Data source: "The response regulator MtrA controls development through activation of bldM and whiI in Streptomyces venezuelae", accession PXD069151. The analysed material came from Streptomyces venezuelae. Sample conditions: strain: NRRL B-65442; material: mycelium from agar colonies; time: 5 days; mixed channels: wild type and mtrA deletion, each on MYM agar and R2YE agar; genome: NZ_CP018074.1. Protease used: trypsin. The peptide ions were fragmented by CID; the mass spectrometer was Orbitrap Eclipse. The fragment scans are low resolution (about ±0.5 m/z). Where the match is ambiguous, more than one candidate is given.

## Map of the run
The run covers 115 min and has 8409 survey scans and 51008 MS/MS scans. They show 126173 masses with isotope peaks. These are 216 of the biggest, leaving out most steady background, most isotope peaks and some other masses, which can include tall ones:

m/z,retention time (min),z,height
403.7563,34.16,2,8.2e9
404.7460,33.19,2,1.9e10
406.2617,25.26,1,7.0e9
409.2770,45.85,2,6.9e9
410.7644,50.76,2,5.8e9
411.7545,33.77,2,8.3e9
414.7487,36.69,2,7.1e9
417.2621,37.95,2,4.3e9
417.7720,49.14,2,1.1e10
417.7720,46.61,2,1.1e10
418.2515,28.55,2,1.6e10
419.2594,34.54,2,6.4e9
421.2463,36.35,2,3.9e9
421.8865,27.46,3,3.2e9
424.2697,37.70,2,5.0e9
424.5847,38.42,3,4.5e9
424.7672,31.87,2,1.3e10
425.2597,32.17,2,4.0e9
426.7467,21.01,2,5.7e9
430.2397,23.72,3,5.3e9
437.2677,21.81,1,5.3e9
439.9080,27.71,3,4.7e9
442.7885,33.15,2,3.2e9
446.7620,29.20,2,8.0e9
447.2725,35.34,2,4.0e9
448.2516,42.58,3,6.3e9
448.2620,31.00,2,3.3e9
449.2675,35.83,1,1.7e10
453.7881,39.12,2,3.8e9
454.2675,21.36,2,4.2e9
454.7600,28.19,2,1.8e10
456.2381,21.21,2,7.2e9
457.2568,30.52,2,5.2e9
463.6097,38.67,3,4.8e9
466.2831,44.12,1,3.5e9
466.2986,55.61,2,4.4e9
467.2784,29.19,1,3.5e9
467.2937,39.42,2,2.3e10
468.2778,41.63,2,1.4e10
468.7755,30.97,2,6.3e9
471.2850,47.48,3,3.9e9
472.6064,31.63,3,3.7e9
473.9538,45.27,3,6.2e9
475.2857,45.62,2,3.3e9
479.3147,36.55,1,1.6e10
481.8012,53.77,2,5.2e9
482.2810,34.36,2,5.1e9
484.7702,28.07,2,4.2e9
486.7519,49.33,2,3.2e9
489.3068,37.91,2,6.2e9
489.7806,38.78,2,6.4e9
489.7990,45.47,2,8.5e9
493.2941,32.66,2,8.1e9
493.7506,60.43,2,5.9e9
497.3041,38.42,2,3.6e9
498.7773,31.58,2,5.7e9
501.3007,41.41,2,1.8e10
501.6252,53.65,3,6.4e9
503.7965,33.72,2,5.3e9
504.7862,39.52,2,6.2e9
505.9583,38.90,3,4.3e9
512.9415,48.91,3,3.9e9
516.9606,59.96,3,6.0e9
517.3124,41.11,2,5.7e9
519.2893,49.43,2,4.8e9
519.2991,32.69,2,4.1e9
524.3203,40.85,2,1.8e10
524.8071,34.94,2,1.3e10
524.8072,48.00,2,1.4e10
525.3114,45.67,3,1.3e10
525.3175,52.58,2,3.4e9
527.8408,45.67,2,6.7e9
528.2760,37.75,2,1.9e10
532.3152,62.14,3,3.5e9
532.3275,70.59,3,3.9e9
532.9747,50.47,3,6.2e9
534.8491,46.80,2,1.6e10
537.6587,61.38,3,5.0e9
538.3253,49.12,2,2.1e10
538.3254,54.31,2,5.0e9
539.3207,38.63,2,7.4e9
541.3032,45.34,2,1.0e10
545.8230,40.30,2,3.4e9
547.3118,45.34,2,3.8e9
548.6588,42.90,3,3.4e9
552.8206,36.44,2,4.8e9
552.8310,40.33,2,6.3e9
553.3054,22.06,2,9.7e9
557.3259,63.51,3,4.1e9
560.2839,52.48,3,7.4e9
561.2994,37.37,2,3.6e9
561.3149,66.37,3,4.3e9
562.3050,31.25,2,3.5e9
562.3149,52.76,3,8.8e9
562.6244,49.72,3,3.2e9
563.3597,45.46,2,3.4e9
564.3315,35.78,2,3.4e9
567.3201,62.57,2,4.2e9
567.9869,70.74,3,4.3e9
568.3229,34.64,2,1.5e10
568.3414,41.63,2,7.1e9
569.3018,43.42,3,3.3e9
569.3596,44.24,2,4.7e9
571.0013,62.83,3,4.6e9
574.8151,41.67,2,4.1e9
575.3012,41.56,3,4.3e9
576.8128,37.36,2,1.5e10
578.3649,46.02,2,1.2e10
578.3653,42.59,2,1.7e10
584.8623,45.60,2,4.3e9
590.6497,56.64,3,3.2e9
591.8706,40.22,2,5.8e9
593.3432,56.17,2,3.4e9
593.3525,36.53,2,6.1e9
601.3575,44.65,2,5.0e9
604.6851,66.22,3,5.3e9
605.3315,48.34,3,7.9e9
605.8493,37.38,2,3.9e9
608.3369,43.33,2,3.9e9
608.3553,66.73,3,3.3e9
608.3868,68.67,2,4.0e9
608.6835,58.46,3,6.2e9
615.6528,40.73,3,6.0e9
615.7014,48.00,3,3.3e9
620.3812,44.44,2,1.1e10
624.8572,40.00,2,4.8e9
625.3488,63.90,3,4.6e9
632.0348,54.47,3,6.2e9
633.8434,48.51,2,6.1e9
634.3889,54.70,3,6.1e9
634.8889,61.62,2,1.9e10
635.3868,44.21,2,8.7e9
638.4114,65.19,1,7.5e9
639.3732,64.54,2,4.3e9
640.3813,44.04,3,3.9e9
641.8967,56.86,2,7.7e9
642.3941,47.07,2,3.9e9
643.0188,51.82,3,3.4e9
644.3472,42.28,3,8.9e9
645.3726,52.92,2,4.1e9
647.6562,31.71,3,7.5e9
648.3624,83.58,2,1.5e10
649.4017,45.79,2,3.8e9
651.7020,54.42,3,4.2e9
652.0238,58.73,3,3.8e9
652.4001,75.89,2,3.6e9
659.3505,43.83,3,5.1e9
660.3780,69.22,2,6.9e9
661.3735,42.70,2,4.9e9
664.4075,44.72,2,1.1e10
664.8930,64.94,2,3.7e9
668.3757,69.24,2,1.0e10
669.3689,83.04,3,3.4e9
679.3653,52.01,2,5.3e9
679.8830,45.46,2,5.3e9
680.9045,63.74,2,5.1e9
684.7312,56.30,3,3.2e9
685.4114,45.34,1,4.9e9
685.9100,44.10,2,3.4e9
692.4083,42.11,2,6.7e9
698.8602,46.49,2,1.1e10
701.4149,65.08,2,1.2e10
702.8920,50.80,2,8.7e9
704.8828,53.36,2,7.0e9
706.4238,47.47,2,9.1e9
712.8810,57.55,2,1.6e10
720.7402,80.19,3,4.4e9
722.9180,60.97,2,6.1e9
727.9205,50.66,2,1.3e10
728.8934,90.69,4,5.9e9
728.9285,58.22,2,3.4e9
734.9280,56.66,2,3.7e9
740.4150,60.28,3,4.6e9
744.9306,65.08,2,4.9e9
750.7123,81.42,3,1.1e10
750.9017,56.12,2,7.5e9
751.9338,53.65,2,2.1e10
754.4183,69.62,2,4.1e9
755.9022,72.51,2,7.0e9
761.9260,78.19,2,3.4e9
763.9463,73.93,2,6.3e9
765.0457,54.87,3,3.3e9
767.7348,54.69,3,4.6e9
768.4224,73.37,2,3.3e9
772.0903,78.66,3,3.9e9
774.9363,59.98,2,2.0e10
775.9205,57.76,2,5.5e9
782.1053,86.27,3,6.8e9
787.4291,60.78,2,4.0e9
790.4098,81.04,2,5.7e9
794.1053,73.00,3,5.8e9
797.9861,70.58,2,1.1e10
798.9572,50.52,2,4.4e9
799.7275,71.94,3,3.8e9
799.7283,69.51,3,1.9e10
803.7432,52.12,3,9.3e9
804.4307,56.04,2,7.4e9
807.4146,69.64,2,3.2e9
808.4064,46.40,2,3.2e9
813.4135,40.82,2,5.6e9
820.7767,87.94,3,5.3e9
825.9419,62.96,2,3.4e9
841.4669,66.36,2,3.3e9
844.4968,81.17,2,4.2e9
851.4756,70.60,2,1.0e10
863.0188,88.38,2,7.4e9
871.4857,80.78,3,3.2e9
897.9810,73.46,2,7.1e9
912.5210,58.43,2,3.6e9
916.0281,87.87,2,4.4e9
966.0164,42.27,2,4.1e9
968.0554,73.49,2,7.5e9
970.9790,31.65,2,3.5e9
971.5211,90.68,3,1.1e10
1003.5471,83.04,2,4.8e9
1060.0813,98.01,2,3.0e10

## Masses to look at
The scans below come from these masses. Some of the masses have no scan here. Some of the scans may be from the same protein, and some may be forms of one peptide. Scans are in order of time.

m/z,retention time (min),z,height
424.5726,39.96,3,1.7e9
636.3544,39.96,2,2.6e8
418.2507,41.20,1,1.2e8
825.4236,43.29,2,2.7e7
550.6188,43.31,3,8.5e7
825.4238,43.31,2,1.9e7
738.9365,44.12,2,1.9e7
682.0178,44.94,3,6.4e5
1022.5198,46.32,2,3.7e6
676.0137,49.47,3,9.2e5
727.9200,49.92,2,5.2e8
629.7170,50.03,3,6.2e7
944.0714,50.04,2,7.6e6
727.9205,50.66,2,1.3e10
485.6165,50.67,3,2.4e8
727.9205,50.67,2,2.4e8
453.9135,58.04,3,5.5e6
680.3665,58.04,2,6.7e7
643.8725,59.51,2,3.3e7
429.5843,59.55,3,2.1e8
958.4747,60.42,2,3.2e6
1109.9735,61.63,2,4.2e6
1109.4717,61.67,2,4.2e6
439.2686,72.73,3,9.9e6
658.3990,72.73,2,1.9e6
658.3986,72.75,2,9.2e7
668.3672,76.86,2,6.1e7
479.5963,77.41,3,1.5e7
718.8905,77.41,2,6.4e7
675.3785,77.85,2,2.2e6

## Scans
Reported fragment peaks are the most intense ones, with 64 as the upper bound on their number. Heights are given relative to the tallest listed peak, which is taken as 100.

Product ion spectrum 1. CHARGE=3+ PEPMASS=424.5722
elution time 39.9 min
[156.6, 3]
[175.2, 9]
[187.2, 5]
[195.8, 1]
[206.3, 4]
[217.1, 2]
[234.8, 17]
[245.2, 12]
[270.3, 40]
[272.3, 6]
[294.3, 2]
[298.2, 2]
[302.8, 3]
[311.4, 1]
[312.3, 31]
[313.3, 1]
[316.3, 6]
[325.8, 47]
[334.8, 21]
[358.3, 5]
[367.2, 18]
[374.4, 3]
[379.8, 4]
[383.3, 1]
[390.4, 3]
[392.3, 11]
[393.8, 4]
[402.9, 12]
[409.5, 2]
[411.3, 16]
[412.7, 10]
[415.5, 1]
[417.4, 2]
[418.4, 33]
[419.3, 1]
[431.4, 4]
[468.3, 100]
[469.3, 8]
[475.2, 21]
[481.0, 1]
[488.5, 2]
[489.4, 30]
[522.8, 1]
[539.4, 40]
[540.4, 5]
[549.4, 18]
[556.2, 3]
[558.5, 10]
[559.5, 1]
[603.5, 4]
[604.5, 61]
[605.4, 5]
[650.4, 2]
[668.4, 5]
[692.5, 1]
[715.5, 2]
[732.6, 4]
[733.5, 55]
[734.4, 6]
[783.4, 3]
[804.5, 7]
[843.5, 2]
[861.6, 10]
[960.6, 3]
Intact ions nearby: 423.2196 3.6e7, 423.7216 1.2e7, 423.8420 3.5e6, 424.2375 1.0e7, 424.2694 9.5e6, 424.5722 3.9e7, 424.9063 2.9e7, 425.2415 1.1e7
Labelled peaks:
mz,ion
156.6,y2(2+)
175.2,y1
206.3,y3(2+)
234.8,y4(2+)
270.3,y5(2+)
312.3,y2
325.8,y6-H2O(2+)
334.8,y6(2+)
358.3,b4-H2O(2+)
367.2,b4(2+)
390.4,a1
392.3,y7(2+)
393.8,b5-H2O(2+)
402.9,b5(2+)
411.3,y3
418.4,b1
419.3,b1+i
431.4,b6(2+)
468.3,y4
469.3,y4+i
489.4,b2
539.4,y5
549.4,b8(2+)
604.5,b3
605.4,b3+i
668.4,y6
733.5,b4
734.4,b4+i
783.4,y7
804.5,b5
861.6,b6
960.6,b7
Proposed sequence: (tmtpro)-IADEAGVHR [99%]

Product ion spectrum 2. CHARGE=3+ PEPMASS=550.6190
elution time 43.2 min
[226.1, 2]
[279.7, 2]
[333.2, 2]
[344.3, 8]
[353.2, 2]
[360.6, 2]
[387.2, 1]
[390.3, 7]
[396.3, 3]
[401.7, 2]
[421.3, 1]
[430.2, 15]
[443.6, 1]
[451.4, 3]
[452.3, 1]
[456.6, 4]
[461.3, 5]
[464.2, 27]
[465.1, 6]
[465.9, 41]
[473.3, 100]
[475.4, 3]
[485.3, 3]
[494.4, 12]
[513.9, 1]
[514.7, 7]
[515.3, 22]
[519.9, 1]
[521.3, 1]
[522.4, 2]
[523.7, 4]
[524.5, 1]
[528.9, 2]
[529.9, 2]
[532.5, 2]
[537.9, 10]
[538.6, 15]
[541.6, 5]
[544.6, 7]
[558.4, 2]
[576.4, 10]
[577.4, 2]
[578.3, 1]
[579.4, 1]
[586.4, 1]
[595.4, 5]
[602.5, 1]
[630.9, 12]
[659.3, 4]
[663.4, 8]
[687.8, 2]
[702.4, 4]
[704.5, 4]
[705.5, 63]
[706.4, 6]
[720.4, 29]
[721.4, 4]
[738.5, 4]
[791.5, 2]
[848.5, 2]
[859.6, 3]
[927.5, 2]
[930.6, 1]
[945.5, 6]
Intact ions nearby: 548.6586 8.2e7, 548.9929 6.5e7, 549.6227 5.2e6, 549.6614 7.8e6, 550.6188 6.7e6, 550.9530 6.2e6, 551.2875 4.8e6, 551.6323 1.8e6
Labelled peaks:
mz,ion
333.2,y3
390.3,y4
396.3,y9(2+)
430.2,b6(2+)
461.3,y5
464.2,y11-H2O(2+)
465.9,b7(2+)
473.3,y11(2+)
475.4,b2
494.4,b8(2+)
537.9,y12(2+) or b9(2+)
576.4,y6
577.4,y6+i
595.4,b10(2+)
630.9,b11(2+)
663.4,y7
702.4,y8-H2O
705.5,b4
706.4,b4+i
720.4,y8
721.4,y8+i
738.5,b14(2+)
791.5,y9
848.5,y10
859.6,b6
930.6,b7
945.5,y11
Proposed sequence: (tmtpro)-GLTEPGAGSDAGGTR [99%]

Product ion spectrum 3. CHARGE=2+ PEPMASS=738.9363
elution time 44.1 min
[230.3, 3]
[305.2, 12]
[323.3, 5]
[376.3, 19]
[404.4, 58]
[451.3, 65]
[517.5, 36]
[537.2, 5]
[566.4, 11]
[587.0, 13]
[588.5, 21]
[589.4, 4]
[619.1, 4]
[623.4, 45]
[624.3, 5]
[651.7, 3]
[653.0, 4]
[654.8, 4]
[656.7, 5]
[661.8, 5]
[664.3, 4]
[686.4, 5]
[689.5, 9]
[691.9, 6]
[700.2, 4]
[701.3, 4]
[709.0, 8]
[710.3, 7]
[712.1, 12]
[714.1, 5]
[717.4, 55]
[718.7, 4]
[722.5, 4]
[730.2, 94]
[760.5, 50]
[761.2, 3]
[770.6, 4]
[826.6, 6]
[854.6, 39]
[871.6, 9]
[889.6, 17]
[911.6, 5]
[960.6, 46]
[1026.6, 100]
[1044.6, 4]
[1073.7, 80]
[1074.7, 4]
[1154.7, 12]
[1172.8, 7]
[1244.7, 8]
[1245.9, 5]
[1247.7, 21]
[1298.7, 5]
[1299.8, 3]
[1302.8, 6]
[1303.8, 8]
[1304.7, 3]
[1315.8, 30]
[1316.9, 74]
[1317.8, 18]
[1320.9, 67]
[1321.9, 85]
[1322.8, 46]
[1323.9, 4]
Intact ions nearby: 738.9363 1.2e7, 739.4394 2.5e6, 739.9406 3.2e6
Labelled peaks:
mz,ion
376.3,a1
404.4,b1
451.3,y1
517.5,b2
566.4,y2
588.5,b3
589.4,b3+i
623.4,y3
624.3,y3+i
689.5,a4
717.4,b4
730.2,parent-H2O(2+)
760.5,y4
826.6,a5
854.6,b5
871.6,y5-H2O
889.6,y5
911.6,b6
960.6,y6
1026.6,b7
1073.7,y7
1074.7,y7+i
Proposed sequence: (tmtpro)-VIAEHGDK(tmtpro) [99%]

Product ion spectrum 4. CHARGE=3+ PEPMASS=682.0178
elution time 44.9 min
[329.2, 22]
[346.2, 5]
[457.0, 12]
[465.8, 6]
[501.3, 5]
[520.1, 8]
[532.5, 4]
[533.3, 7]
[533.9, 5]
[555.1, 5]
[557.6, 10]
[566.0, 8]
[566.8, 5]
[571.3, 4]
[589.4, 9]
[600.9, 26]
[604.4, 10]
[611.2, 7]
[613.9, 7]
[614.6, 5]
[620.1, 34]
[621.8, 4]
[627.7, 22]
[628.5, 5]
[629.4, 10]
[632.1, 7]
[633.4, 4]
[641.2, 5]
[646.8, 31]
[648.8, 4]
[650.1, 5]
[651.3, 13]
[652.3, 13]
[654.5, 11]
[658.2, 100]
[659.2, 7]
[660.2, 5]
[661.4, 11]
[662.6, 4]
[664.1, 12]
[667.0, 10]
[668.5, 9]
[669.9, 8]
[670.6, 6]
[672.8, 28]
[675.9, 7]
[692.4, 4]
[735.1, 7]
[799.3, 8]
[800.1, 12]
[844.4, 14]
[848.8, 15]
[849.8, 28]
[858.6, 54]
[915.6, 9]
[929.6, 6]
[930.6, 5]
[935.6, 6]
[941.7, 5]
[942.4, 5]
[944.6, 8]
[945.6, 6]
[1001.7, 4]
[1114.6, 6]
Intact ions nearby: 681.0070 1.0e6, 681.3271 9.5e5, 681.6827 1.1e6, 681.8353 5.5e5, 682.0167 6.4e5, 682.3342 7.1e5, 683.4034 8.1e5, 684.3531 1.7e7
Labelled peaks:
mz,ion
329.2,y3
571.3,y5
600.9,b10(2+)
604.4,b3
629.4,b11(2+)
661.4,b4
664.1,b12-H2O(2+)
672.8,b12(2+)
692.4,y14(2+)
844.4,y8
849.8,b15-H2O(2+)
858.6,b15(2+)
915.6,y9
935.6,b17(2+)
1001.7,b8
1114.6,y11
Proposed sequence: (tmtpro)-DALGPTAAQAGSENQPGR [90%]

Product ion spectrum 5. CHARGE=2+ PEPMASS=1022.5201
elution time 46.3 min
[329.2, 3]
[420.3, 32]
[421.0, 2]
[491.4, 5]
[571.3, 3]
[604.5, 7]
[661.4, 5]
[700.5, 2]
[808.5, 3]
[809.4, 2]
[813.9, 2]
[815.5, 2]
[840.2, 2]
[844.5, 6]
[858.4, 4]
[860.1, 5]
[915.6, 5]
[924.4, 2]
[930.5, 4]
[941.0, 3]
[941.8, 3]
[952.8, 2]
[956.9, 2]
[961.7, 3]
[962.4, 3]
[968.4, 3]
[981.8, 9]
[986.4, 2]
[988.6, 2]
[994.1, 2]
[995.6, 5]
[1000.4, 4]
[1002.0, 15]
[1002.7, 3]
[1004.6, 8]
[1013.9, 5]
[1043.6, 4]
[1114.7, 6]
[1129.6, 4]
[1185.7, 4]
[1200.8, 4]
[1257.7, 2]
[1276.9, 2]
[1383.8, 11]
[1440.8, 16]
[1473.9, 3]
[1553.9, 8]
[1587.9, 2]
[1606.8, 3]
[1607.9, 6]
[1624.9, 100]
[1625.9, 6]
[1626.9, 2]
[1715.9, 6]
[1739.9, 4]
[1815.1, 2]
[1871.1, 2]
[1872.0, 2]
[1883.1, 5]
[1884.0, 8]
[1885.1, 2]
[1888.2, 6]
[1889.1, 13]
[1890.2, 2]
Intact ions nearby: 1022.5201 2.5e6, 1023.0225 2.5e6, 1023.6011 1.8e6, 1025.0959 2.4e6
The same neutral mass as scan 4, at another charge. The peaks in common include that scan's b3, b4, y3, y5, y8, y9 and y11.
Labelled peaks:
mz,ion
329.2,y3
420.3,b1
491.4,b2
571.3,y5
604.5,b3
661.4,b4
844.5,y8
915.6,y9
930.5,b7
1043.6,y10
1114.7,y11
1129.6,b9
1185.7,y12
1200.8,b10
1257.7,b11
1383.8,y14
1440.8,y15
1473.9,b13
1553.9,y16
1587.9,b14
1606.8,y17-H2O
1607.9,y17-NH3
1624.9,y17
1625.9,y17+i
1715.9,b15
Proposed sequence: (tmtpro)-DALGPTAAQAGSENQPGR [99%]

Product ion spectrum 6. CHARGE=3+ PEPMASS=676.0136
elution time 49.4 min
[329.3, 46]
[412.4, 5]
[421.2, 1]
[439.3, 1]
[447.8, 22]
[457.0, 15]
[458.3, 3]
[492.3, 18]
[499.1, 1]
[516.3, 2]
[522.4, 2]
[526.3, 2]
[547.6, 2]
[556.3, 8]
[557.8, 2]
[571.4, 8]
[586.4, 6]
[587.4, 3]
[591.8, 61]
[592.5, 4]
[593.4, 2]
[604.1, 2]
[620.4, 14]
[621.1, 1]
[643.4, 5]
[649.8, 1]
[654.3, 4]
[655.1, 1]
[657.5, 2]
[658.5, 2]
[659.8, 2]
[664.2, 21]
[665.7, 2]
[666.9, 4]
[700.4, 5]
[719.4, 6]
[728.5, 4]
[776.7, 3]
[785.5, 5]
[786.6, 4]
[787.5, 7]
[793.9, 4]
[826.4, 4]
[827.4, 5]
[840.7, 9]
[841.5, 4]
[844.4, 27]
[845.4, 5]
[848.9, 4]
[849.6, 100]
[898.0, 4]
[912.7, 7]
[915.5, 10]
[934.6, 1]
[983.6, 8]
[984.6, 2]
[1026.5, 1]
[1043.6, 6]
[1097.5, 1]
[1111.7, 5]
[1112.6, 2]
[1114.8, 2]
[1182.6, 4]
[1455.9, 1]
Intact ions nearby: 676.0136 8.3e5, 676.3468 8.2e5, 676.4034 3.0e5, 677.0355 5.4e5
Relative to scan 5, this peptide measures about 18.01 Da lighter. The peaks in common include scan 5's y3, y5, y8, y9 and y10. Moved by the same mass: scan 5's b3 to 586.4, b4 to 643.4, b7 to 912.7, b9 to 1111.7, b10 to 1182.6.
Labelled peaks:
mz,ion
329.3,y3
447.8,b7-H2O(2+)
457.0,b7(2+)
458.3,y9(2+)
492.3,b8(2+)
556.3,b9(2+)
557.8,y11(2+)
571.4,y5
586.4,b3
591.8,b10(2+)
620.4,b11(2+)
643.4,b4
664.2,b12(2+)
700.4,y6
728.5,b13(2+)
785.5,b14(2+)
787.5,y7
826.4,y8-H2O
827.4,y8-NH3
840.7,b15-H2O(2+)
844.4,y8
845.4,y8+i
849.6,b15(2+)
898.0,b16(2+)
912.7,b7
915.5,y9
983.6,b8
984.6,b8+i
1043.6,y10
1111.7,b9
1112.6,b9+i
1182.6,b10
1455.9,b13
Proposed sequence: (tmtpro)-D(-h2o)ALGPTAAQAGSENQPGR [80%]

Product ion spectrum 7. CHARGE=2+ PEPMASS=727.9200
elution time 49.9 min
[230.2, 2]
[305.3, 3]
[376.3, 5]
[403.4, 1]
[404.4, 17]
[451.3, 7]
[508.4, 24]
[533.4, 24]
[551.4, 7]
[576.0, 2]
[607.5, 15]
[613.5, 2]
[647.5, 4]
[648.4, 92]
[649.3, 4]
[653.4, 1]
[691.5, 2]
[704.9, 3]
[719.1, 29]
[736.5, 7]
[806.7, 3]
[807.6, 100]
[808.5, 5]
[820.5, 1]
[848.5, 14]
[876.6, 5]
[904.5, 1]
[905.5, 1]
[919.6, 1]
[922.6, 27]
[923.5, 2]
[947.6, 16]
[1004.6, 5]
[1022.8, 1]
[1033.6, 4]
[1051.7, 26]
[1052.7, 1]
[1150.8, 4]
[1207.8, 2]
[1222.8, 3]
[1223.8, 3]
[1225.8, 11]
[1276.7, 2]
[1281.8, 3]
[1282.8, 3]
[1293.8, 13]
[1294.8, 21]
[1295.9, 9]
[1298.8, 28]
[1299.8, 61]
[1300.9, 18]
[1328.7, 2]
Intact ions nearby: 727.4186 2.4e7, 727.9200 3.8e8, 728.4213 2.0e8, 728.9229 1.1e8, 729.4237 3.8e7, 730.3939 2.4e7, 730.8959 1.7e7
Labelled peaks:
mz,ion
376.3,a1
404.4,b1
451.3,y1
508.4,y2
533.4,b2
607.5,y3
648.4,b3
649.3,b3+i
719.1,parent-H2O(2+)
736.5,y4
807.6,y5
808.5,y5+i
848.5,b5
904.5,y6-H2O
922.6,y6
923.5,y6+i
947.6,b6
1004.6,b7
1033.6,y7-H2O
1051.7,y7
1052.7,y7+i
Proposed sequence: (tmtpro)-VEDAEVGK(tmtpro) [99%]

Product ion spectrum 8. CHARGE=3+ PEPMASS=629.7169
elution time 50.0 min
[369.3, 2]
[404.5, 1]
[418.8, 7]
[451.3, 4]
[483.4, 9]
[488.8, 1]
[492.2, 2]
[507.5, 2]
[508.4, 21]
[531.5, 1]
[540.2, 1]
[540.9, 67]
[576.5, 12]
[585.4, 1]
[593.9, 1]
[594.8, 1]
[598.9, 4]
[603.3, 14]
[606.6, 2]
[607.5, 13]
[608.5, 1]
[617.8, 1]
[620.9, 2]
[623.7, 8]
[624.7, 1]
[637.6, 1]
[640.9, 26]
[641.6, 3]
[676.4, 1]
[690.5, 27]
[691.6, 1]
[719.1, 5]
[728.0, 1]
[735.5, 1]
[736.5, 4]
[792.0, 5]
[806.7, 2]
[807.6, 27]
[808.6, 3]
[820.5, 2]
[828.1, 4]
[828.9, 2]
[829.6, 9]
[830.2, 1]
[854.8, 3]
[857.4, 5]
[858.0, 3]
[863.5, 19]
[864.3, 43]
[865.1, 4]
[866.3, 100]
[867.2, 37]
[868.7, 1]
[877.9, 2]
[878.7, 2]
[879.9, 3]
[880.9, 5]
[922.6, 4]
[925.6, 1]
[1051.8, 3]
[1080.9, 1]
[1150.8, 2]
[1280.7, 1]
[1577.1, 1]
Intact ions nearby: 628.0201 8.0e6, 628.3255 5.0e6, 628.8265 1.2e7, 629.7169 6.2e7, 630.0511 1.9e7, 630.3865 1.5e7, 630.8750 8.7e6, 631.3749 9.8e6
Relative to scan 7, this peptide measures about 432.30 Da heavier. The peaks in common include scan 7's y1, y2, y3, y4, y5, y6 and y7.
Labelled peaks:
mz,ion
418.8,b2(2+)
451.3,y1
483.4,b3(2+)
508.4,y2
540.9,b4(2+)
607.5,y3
608.5,y3+i
623.7,parent-H2O(3+)
640.9,b6(2+)
690.5,b7(2+)
719.1,b8(2+)
736.5,y4
807.6,y5
922.6,y6
1051.8,y7
1150.8,y8
Proposed sequence: (tmtpro)-K(tmtpro)VEDAEVGK(tmtpro) [99%]

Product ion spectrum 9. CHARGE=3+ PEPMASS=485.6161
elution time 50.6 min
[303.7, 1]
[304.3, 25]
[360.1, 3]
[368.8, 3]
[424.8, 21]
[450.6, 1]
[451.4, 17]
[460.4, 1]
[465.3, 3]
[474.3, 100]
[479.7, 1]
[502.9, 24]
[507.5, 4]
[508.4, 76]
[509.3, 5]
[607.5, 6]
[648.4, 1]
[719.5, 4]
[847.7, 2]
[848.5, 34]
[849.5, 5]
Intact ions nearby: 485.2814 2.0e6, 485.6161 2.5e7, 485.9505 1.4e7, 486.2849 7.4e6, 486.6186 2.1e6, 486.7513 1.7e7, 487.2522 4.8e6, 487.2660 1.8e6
The same neutral mass as scan 7, in a different charge state. Shared peaks include scan 7's b3, b5, y1, y2 and y3.
Labelled peaks:
mz,ion
304.3,y3(2+)
368.8,y4(2+)
424.8,b5(2+)
451.4,y1
465.3,b6-H2O(2+)
474.3,b6(2+)
502.9,b7(2+)
508.4,y2
509.3,y2+i
607.5,y3
648.4,b3
719.5,b4
848.5,b5
849.5,b5+i
Proposed sequence: (tmtpro)-VEDAEVGK(tmtpro) [99%]

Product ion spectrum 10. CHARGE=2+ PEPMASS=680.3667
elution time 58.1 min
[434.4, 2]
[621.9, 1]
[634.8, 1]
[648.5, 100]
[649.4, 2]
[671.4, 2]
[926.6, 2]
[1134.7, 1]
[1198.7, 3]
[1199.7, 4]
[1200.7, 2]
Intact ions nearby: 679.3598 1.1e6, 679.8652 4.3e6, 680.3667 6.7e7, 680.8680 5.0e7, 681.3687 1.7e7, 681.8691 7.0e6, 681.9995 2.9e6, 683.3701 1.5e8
Labelled peaks:
mz,ion
434.4,b1
671.4,parent-H2O(2+)
Proposed sequence: (tmtpro)-EISSM(ox)VAFR [90%]

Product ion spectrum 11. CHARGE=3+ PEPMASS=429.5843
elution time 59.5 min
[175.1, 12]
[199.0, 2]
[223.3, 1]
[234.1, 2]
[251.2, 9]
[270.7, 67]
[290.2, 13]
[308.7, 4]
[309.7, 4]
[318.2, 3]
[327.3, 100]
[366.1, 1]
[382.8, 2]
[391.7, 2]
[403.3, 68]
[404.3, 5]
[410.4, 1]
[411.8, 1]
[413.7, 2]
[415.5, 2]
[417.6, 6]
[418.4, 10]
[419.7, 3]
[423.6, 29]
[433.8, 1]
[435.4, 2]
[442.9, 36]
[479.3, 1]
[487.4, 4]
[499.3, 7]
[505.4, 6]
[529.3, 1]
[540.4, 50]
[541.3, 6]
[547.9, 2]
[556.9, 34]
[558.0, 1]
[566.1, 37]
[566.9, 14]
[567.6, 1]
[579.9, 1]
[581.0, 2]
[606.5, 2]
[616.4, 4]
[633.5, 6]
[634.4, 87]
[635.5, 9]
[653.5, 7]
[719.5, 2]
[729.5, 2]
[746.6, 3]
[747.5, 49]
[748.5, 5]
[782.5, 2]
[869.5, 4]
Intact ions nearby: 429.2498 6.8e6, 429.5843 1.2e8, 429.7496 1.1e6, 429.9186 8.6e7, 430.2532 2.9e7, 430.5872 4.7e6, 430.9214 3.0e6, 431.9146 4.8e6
Labelled peaks:
mz,ion
175.1,y1
270.7,y4(2+)
290.2,y2
327.3,y5(2+)
403.3,y3
404.3,y3+i
418.4,b1
423.6,parent-H2O(3+)
442.9,b5(2+)
487.4,b2-H2O
499.3,b6(2+)
505.4,b2
540.4,y4
541.3,y4+i
556.9,b7(2+)
616.4,b3-H2O
634.4,b3
635.5,b3+i
653.5,y5
747.5,b4
748.5,b4+i
782.5,y6
869.5,y7
Proposed sequence: (tmtpro)-LSELHLDR [99%]

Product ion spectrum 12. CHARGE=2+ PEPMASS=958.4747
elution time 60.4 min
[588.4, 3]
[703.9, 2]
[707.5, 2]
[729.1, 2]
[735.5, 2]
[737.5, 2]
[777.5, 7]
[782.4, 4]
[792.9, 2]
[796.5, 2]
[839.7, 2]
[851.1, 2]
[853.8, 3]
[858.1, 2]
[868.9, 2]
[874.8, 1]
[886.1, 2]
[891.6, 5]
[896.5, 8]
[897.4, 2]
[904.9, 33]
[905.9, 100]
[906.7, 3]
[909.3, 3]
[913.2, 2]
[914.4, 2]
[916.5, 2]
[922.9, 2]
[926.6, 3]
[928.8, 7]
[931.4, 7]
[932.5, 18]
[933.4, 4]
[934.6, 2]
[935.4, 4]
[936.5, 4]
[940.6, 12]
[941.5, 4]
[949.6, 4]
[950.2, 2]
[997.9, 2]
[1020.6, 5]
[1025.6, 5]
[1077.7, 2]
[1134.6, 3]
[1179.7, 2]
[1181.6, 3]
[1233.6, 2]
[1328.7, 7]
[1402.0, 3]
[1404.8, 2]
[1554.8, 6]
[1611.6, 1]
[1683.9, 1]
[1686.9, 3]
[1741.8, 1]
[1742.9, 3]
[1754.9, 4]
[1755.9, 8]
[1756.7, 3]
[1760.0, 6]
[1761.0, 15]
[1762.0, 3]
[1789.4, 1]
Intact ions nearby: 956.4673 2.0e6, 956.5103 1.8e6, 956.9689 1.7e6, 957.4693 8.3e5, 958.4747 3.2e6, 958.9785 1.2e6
Labelled peaks:
mz,ion
588.4,b3
735.5,b4
782.4,y7
891.6,b6
896.5,y9
897.4,y9+i
949.6,parent-H2O(2+)
1020.6,b7
1025.6,y10
1134.6,b9
1181.6,y12
1328.7,y13
1554.8,y15
Proposed sequence: (tmtpro)-GPEFGVEGGPAVND(-h2o)ER [50%] / (tmtpro)-GPEFGVEGGPAVNDE(-h2o)R [35%]
The peaks do not settle the modification site.

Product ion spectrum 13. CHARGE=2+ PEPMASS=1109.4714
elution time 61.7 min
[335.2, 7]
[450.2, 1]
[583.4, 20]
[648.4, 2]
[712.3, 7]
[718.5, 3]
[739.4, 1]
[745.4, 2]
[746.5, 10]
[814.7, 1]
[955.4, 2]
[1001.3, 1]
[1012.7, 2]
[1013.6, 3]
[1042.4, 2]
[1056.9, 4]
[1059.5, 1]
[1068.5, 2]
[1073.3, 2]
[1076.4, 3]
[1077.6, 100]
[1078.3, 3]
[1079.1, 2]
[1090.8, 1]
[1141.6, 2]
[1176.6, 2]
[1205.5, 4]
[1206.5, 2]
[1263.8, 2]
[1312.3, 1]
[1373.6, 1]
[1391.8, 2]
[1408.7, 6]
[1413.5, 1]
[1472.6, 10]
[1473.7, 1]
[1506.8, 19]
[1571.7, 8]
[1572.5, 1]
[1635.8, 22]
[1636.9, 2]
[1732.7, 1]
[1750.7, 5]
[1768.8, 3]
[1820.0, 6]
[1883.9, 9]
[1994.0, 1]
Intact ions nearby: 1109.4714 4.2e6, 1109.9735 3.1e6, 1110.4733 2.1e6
Labelled peaks:
mz,ion
335.2,y2
583.4,b2
718.5,a3
746.5,b3
955.4,y8
1013.6,b6
1176.6,b7
1205.5,y10
1206.5,y10+i
1263.8,b8
1472.6,y13
1473.7,y13+i
1635.8,y14 or b12-H2O
1732.7,y15-H2O
1768.8,b13
1883.9,b14
Proposed sequence: (tmtpro)-YDYPGLYSGSDMDDC(cam)R [99%]

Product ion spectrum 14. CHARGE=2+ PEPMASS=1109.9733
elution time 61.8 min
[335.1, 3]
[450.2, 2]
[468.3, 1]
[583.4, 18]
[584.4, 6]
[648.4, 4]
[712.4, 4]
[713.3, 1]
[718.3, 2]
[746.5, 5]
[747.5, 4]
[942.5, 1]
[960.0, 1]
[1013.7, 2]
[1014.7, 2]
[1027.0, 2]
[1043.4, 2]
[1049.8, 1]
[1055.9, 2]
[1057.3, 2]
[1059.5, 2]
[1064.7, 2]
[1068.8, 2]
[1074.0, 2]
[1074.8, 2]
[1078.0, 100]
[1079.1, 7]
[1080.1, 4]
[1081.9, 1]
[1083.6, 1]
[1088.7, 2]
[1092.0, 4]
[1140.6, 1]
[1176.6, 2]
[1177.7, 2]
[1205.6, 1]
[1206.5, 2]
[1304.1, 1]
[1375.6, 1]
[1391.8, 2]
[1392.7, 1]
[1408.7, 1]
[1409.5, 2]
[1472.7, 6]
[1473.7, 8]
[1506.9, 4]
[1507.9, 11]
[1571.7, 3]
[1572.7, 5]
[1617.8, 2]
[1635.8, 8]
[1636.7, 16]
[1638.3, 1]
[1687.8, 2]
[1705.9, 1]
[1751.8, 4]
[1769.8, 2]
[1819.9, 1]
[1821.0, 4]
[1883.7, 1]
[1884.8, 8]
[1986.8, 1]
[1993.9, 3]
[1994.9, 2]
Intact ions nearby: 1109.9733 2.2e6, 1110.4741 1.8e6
Labelled peaks:
mz,ion
450.2,y3
583.4,b2
584.4,b2+i
746.5,b3
1472.7,y13
1636.7,b12-NH3
1751.8,b13-NH3
Proposed sequence: (tmtpro)-YDYPGLYSGSDMDDC(cam)R at M+1 [90%]

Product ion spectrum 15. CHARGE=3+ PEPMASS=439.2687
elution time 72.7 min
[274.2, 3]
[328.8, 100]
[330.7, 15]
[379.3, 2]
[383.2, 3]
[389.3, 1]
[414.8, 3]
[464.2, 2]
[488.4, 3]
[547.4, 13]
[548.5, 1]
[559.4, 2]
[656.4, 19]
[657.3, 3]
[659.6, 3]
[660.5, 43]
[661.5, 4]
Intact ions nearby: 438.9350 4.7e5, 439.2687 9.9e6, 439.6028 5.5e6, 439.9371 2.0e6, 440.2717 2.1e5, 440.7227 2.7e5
Labelled peaks:
mz,ion
274.2,y2
328.8,y6(2+)
330.7,b3(2+)
389.3,y3
414.8,b5(2+)
488.4,y4
547.4,b2
548.5,b2+i
559.4,y5
656.4,y6
657.3,y6+i
660.5,b3
661.5,b3+i
Proposed sequence: (tmtpro)-ELLPAVDVR [99%]

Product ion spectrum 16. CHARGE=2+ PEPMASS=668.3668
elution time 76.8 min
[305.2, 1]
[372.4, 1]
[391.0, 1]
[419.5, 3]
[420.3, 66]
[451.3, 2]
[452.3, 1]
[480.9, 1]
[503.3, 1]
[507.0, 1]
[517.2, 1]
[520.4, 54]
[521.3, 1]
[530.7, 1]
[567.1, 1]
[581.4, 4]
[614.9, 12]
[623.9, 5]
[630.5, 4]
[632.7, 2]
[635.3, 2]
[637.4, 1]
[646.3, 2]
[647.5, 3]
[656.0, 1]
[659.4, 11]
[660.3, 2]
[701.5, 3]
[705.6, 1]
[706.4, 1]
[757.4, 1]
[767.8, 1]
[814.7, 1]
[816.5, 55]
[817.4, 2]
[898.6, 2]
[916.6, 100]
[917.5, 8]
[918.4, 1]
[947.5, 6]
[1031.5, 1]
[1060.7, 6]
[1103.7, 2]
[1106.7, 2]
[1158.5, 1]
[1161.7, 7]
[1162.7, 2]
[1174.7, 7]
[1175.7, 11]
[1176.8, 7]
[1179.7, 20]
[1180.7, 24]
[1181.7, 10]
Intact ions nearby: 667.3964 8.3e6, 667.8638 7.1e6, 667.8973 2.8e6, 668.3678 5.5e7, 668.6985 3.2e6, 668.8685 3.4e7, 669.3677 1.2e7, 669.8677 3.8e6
Labelled peaks:
mz,ion
420.3,b1
520.4,y4
521.3,y4+i
630.5,b3
635.3,y5
659.4,parent-H2O(2+)
701.5,b4
816.5,b5
817.4,b5+i
898.6,y8-H2O
916.6,y8
917.5,y8+i
947.5,b6
1060.7,b7
1161.7,b8
1162.7,b8+i
Proposed sequence: (tmtpro)-DPIADMLTR [99%]

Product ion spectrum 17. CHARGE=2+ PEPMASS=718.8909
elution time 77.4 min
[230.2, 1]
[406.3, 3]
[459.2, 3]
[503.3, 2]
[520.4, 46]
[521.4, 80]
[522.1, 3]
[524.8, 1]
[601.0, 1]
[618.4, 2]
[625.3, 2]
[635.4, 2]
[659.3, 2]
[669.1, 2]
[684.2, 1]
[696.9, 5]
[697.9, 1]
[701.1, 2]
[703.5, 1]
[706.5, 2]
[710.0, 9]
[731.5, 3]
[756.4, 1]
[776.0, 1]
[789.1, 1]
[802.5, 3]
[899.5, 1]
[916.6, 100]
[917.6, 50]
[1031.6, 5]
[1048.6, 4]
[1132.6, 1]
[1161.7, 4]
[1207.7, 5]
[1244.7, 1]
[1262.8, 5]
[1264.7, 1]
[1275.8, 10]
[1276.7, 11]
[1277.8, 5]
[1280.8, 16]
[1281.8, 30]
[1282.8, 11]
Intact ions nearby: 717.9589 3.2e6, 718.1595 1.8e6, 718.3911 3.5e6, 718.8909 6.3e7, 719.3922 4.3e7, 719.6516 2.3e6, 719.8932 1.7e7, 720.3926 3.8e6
Relative to scan 16, this peptide measures about 101.05 Da heavier. The peaks in common include scan 16's y4 and y8. Moved by the same mass: scan 16's b1 to 521.4 (b2 here), b3 to 731.5 (b4 here), b6 to 1048.6 (b7 here), b7 to 1161.7 (b8 here), b8 to 1262.8 (b9 here).
Labelled peaks:
mz,ion
406.3,b1
520.4,y4
521.4,b2
706.5,y6
710.0,parent-H2O(2+)
731.5,b4
916.6,y8
1031.6,y9
1048.6,b7
1161.7,b8
1244.7,b9-H2O
1262.8,b9
Proposed sequence: (tmtpro)-TDPIADMLTR [99%]

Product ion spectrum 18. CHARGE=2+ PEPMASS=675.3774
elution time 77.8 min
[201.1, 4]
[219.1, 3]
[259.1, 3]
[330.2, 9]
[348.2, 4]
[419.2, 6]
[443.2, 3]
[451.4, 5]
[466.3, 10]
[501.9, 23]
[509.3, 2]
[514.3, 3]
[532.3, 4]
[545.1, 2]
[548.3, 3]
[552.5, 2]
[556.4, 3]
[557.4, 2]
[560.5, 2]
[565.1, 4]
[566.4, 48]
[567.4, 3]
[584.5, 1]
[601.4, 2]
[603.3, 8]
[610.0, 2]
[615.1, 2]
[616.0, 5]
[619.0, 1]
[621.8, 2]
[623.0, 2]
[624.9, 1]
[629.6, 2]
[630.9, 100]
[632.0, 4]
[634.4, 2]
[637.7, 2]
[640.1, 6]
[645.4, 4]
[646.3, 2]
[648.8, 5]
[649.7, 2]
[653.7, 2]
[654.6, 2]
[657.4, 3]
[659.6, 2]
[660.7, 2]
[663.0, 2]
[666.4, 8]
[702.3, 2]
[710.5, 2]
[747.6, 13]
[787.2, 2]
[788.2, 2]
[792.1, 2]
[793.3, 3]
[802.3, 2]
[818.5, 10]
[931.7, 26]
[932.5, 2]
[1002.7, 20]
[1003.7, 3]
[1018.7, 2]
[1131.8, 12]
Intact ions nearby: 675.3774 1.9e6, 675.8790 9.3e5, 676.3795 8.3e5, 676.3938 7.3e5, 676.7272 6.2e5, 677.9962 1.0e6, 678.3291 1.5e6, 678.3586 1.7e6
Labelled peaks:
mz,ion
201.1,y2-H2O
219.1,y2
330.2,y3-H2O
348.2,y3
419.2,y4
514.3,y5-H2O
532.3,y5
603.3,y6
666.4,parent-H2O(2+)
747.6,b4
818.5,b5
931.7,b6
1002.7,b7
1003.7,b7+i
1131.8,b8
Proposed sequence: (tmtpro)-IETVALAEEA [99%]

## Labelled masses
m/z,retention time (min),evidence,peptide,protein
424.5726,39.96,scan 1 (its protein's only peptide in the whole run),(tmtpro)-IADEAGVHR,Transcriptional regulator (A0A5P2AQ06) (rests on one peptide)
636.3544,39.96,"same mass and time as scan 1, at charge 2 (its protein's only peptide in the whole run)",(tmtpro)-IADEAGVHR,Transcriptional regulator (A0A5P2AQ06) (rests on one peptide)
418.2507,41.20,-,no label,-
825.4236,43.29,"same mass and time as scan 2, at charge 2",(tmtpro)-GLTEPGAGSDAGGTR,Acyl-CoA dehydrogenase (A0A5P2AV46)
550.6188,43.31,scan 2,(tmtpro)-GLTEPGAGSDAGGTR,Acyl-CoA dehydrogenase (A0A5P2AV46)
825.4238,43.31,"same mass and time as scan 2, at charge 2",(tmtpro)-GLTEPGAGSDAGGTR,Acyl-CoA dehydrogenase (A0A5P2AV46)
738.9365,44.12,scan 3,(tmtpro)-VIAEHGDK(tmtpro),priA
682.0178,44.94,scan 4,(tmtpro)-DALGPTAAQAGSENQPGR,alaS
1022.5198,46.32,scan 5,(tmtpro)-DALGPTAAQAGSENQPGR,alaS
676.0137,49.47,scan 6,(tmtpro)-D(-h2o)ALGPTAAQAGSENQPGR (uncertain),"alaS, if the peptide is right"
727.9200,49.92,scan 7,(tmtpro)-VEDAEVGK(tmtpro),rpsH
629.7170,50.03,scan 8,(tmtpro)-K(tmtpro)VEDAEVGK(tmtpro),rpsH
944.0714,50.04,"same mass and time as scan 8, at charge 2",(tmtpro)-K(tmtpro)VEDAEVGK(tmtpro),rpsH
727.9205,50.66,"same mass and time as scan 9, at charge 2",(tmtpro)-VEDAEVGK(tmtpro),rpsH
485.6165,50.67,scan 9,(tmtpro)-VEDAEVGK(tmtpro),rpsH
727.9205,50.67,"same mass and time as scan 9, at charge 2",(tmtpro)-VEDAEVGK(tmtpro),rpsH
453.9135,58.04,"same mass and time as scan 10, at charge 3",(tmtpro)-EISSM(ox)VAFR,Alpha-amylase (A0A5P2AWP4)
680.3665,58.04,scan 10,(tmtpro)-EISSM(ox)VAFR,Alpha-amylase (A0A5P2AWP4)
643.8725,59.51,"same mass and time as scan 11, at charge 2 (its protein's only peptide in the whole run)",(tmtpro)-LSELHLDR,Uncharacterized protein (A0A5P2ALY4) (rests on one peptide)
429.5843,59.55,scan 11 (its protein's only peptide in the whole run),(tmtpro)-LSELHLDR,Uncharacterized protein (A0A5P2ALY4) (rests on one peptide)
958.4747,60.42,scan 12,(tmtpro)-GPEFGVEGGPAVND(-h2o)ER (site uncertain),alaS
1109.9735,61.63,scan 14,(tmtpro)-YDYPGLYSGSDMDDC(cam)R at M+1,Alpha-amylase (A0A5P2AWP4)
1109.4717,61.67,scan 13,(tmtpro)-YDYPGLYSGSDMDDC(cam)R,Alpha-amylase (A0A5P2AWP4)
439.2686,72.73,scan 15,(tmtpro)-ELLPAVDVR,priA
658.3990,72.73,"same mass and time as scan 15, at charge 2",(tmtpro)-ELLPAVDVR,priA
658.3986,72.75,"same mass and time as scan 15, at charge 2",(tmtpro)-ELLPAVDVR,priA
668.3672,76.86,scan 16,(tmtpro)-DPIADMLTR,rpsH
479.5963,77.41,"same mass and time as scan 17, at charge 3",(tmtpro)-TDPIADMLTR,rpsH
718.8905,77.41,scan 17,(tmtpro)-TDPIADMLTR,rpsH
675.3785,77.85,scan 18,(tmtpro)-IETVALAEEA,alaS

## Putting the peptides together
- Scans 3 and 15: 2 peptides of Phosphoribosyl isomerase A (priA, A0A5P2D8Q8). These scans cover residues 6-14 and 118-125 of its 242 residues.
- Scans 4, 5, 12 and 18: 3 peptides of Alanine--tRNA ligase (alaS, A0A5P2AZ08). These scans cover residues 179-194, 353-362 and 585-602 of its 889 residues. Scan 6 may belong here too.
- Scans 7, 8, 9, 16 and 17: 4 peptides of Small ribosomal subunit protein uS8 (rpsH, A0A5P2D3J9). These scans cover residues 4-13 and 50-58 of its 132 residues.
- Scans 10, 13 and 14: 2 peptides of Alpha-amylase (DEJ46_28710, A0A5P2AWP4). These scans cover residues 138-153 and 364-372 of its 569 residues.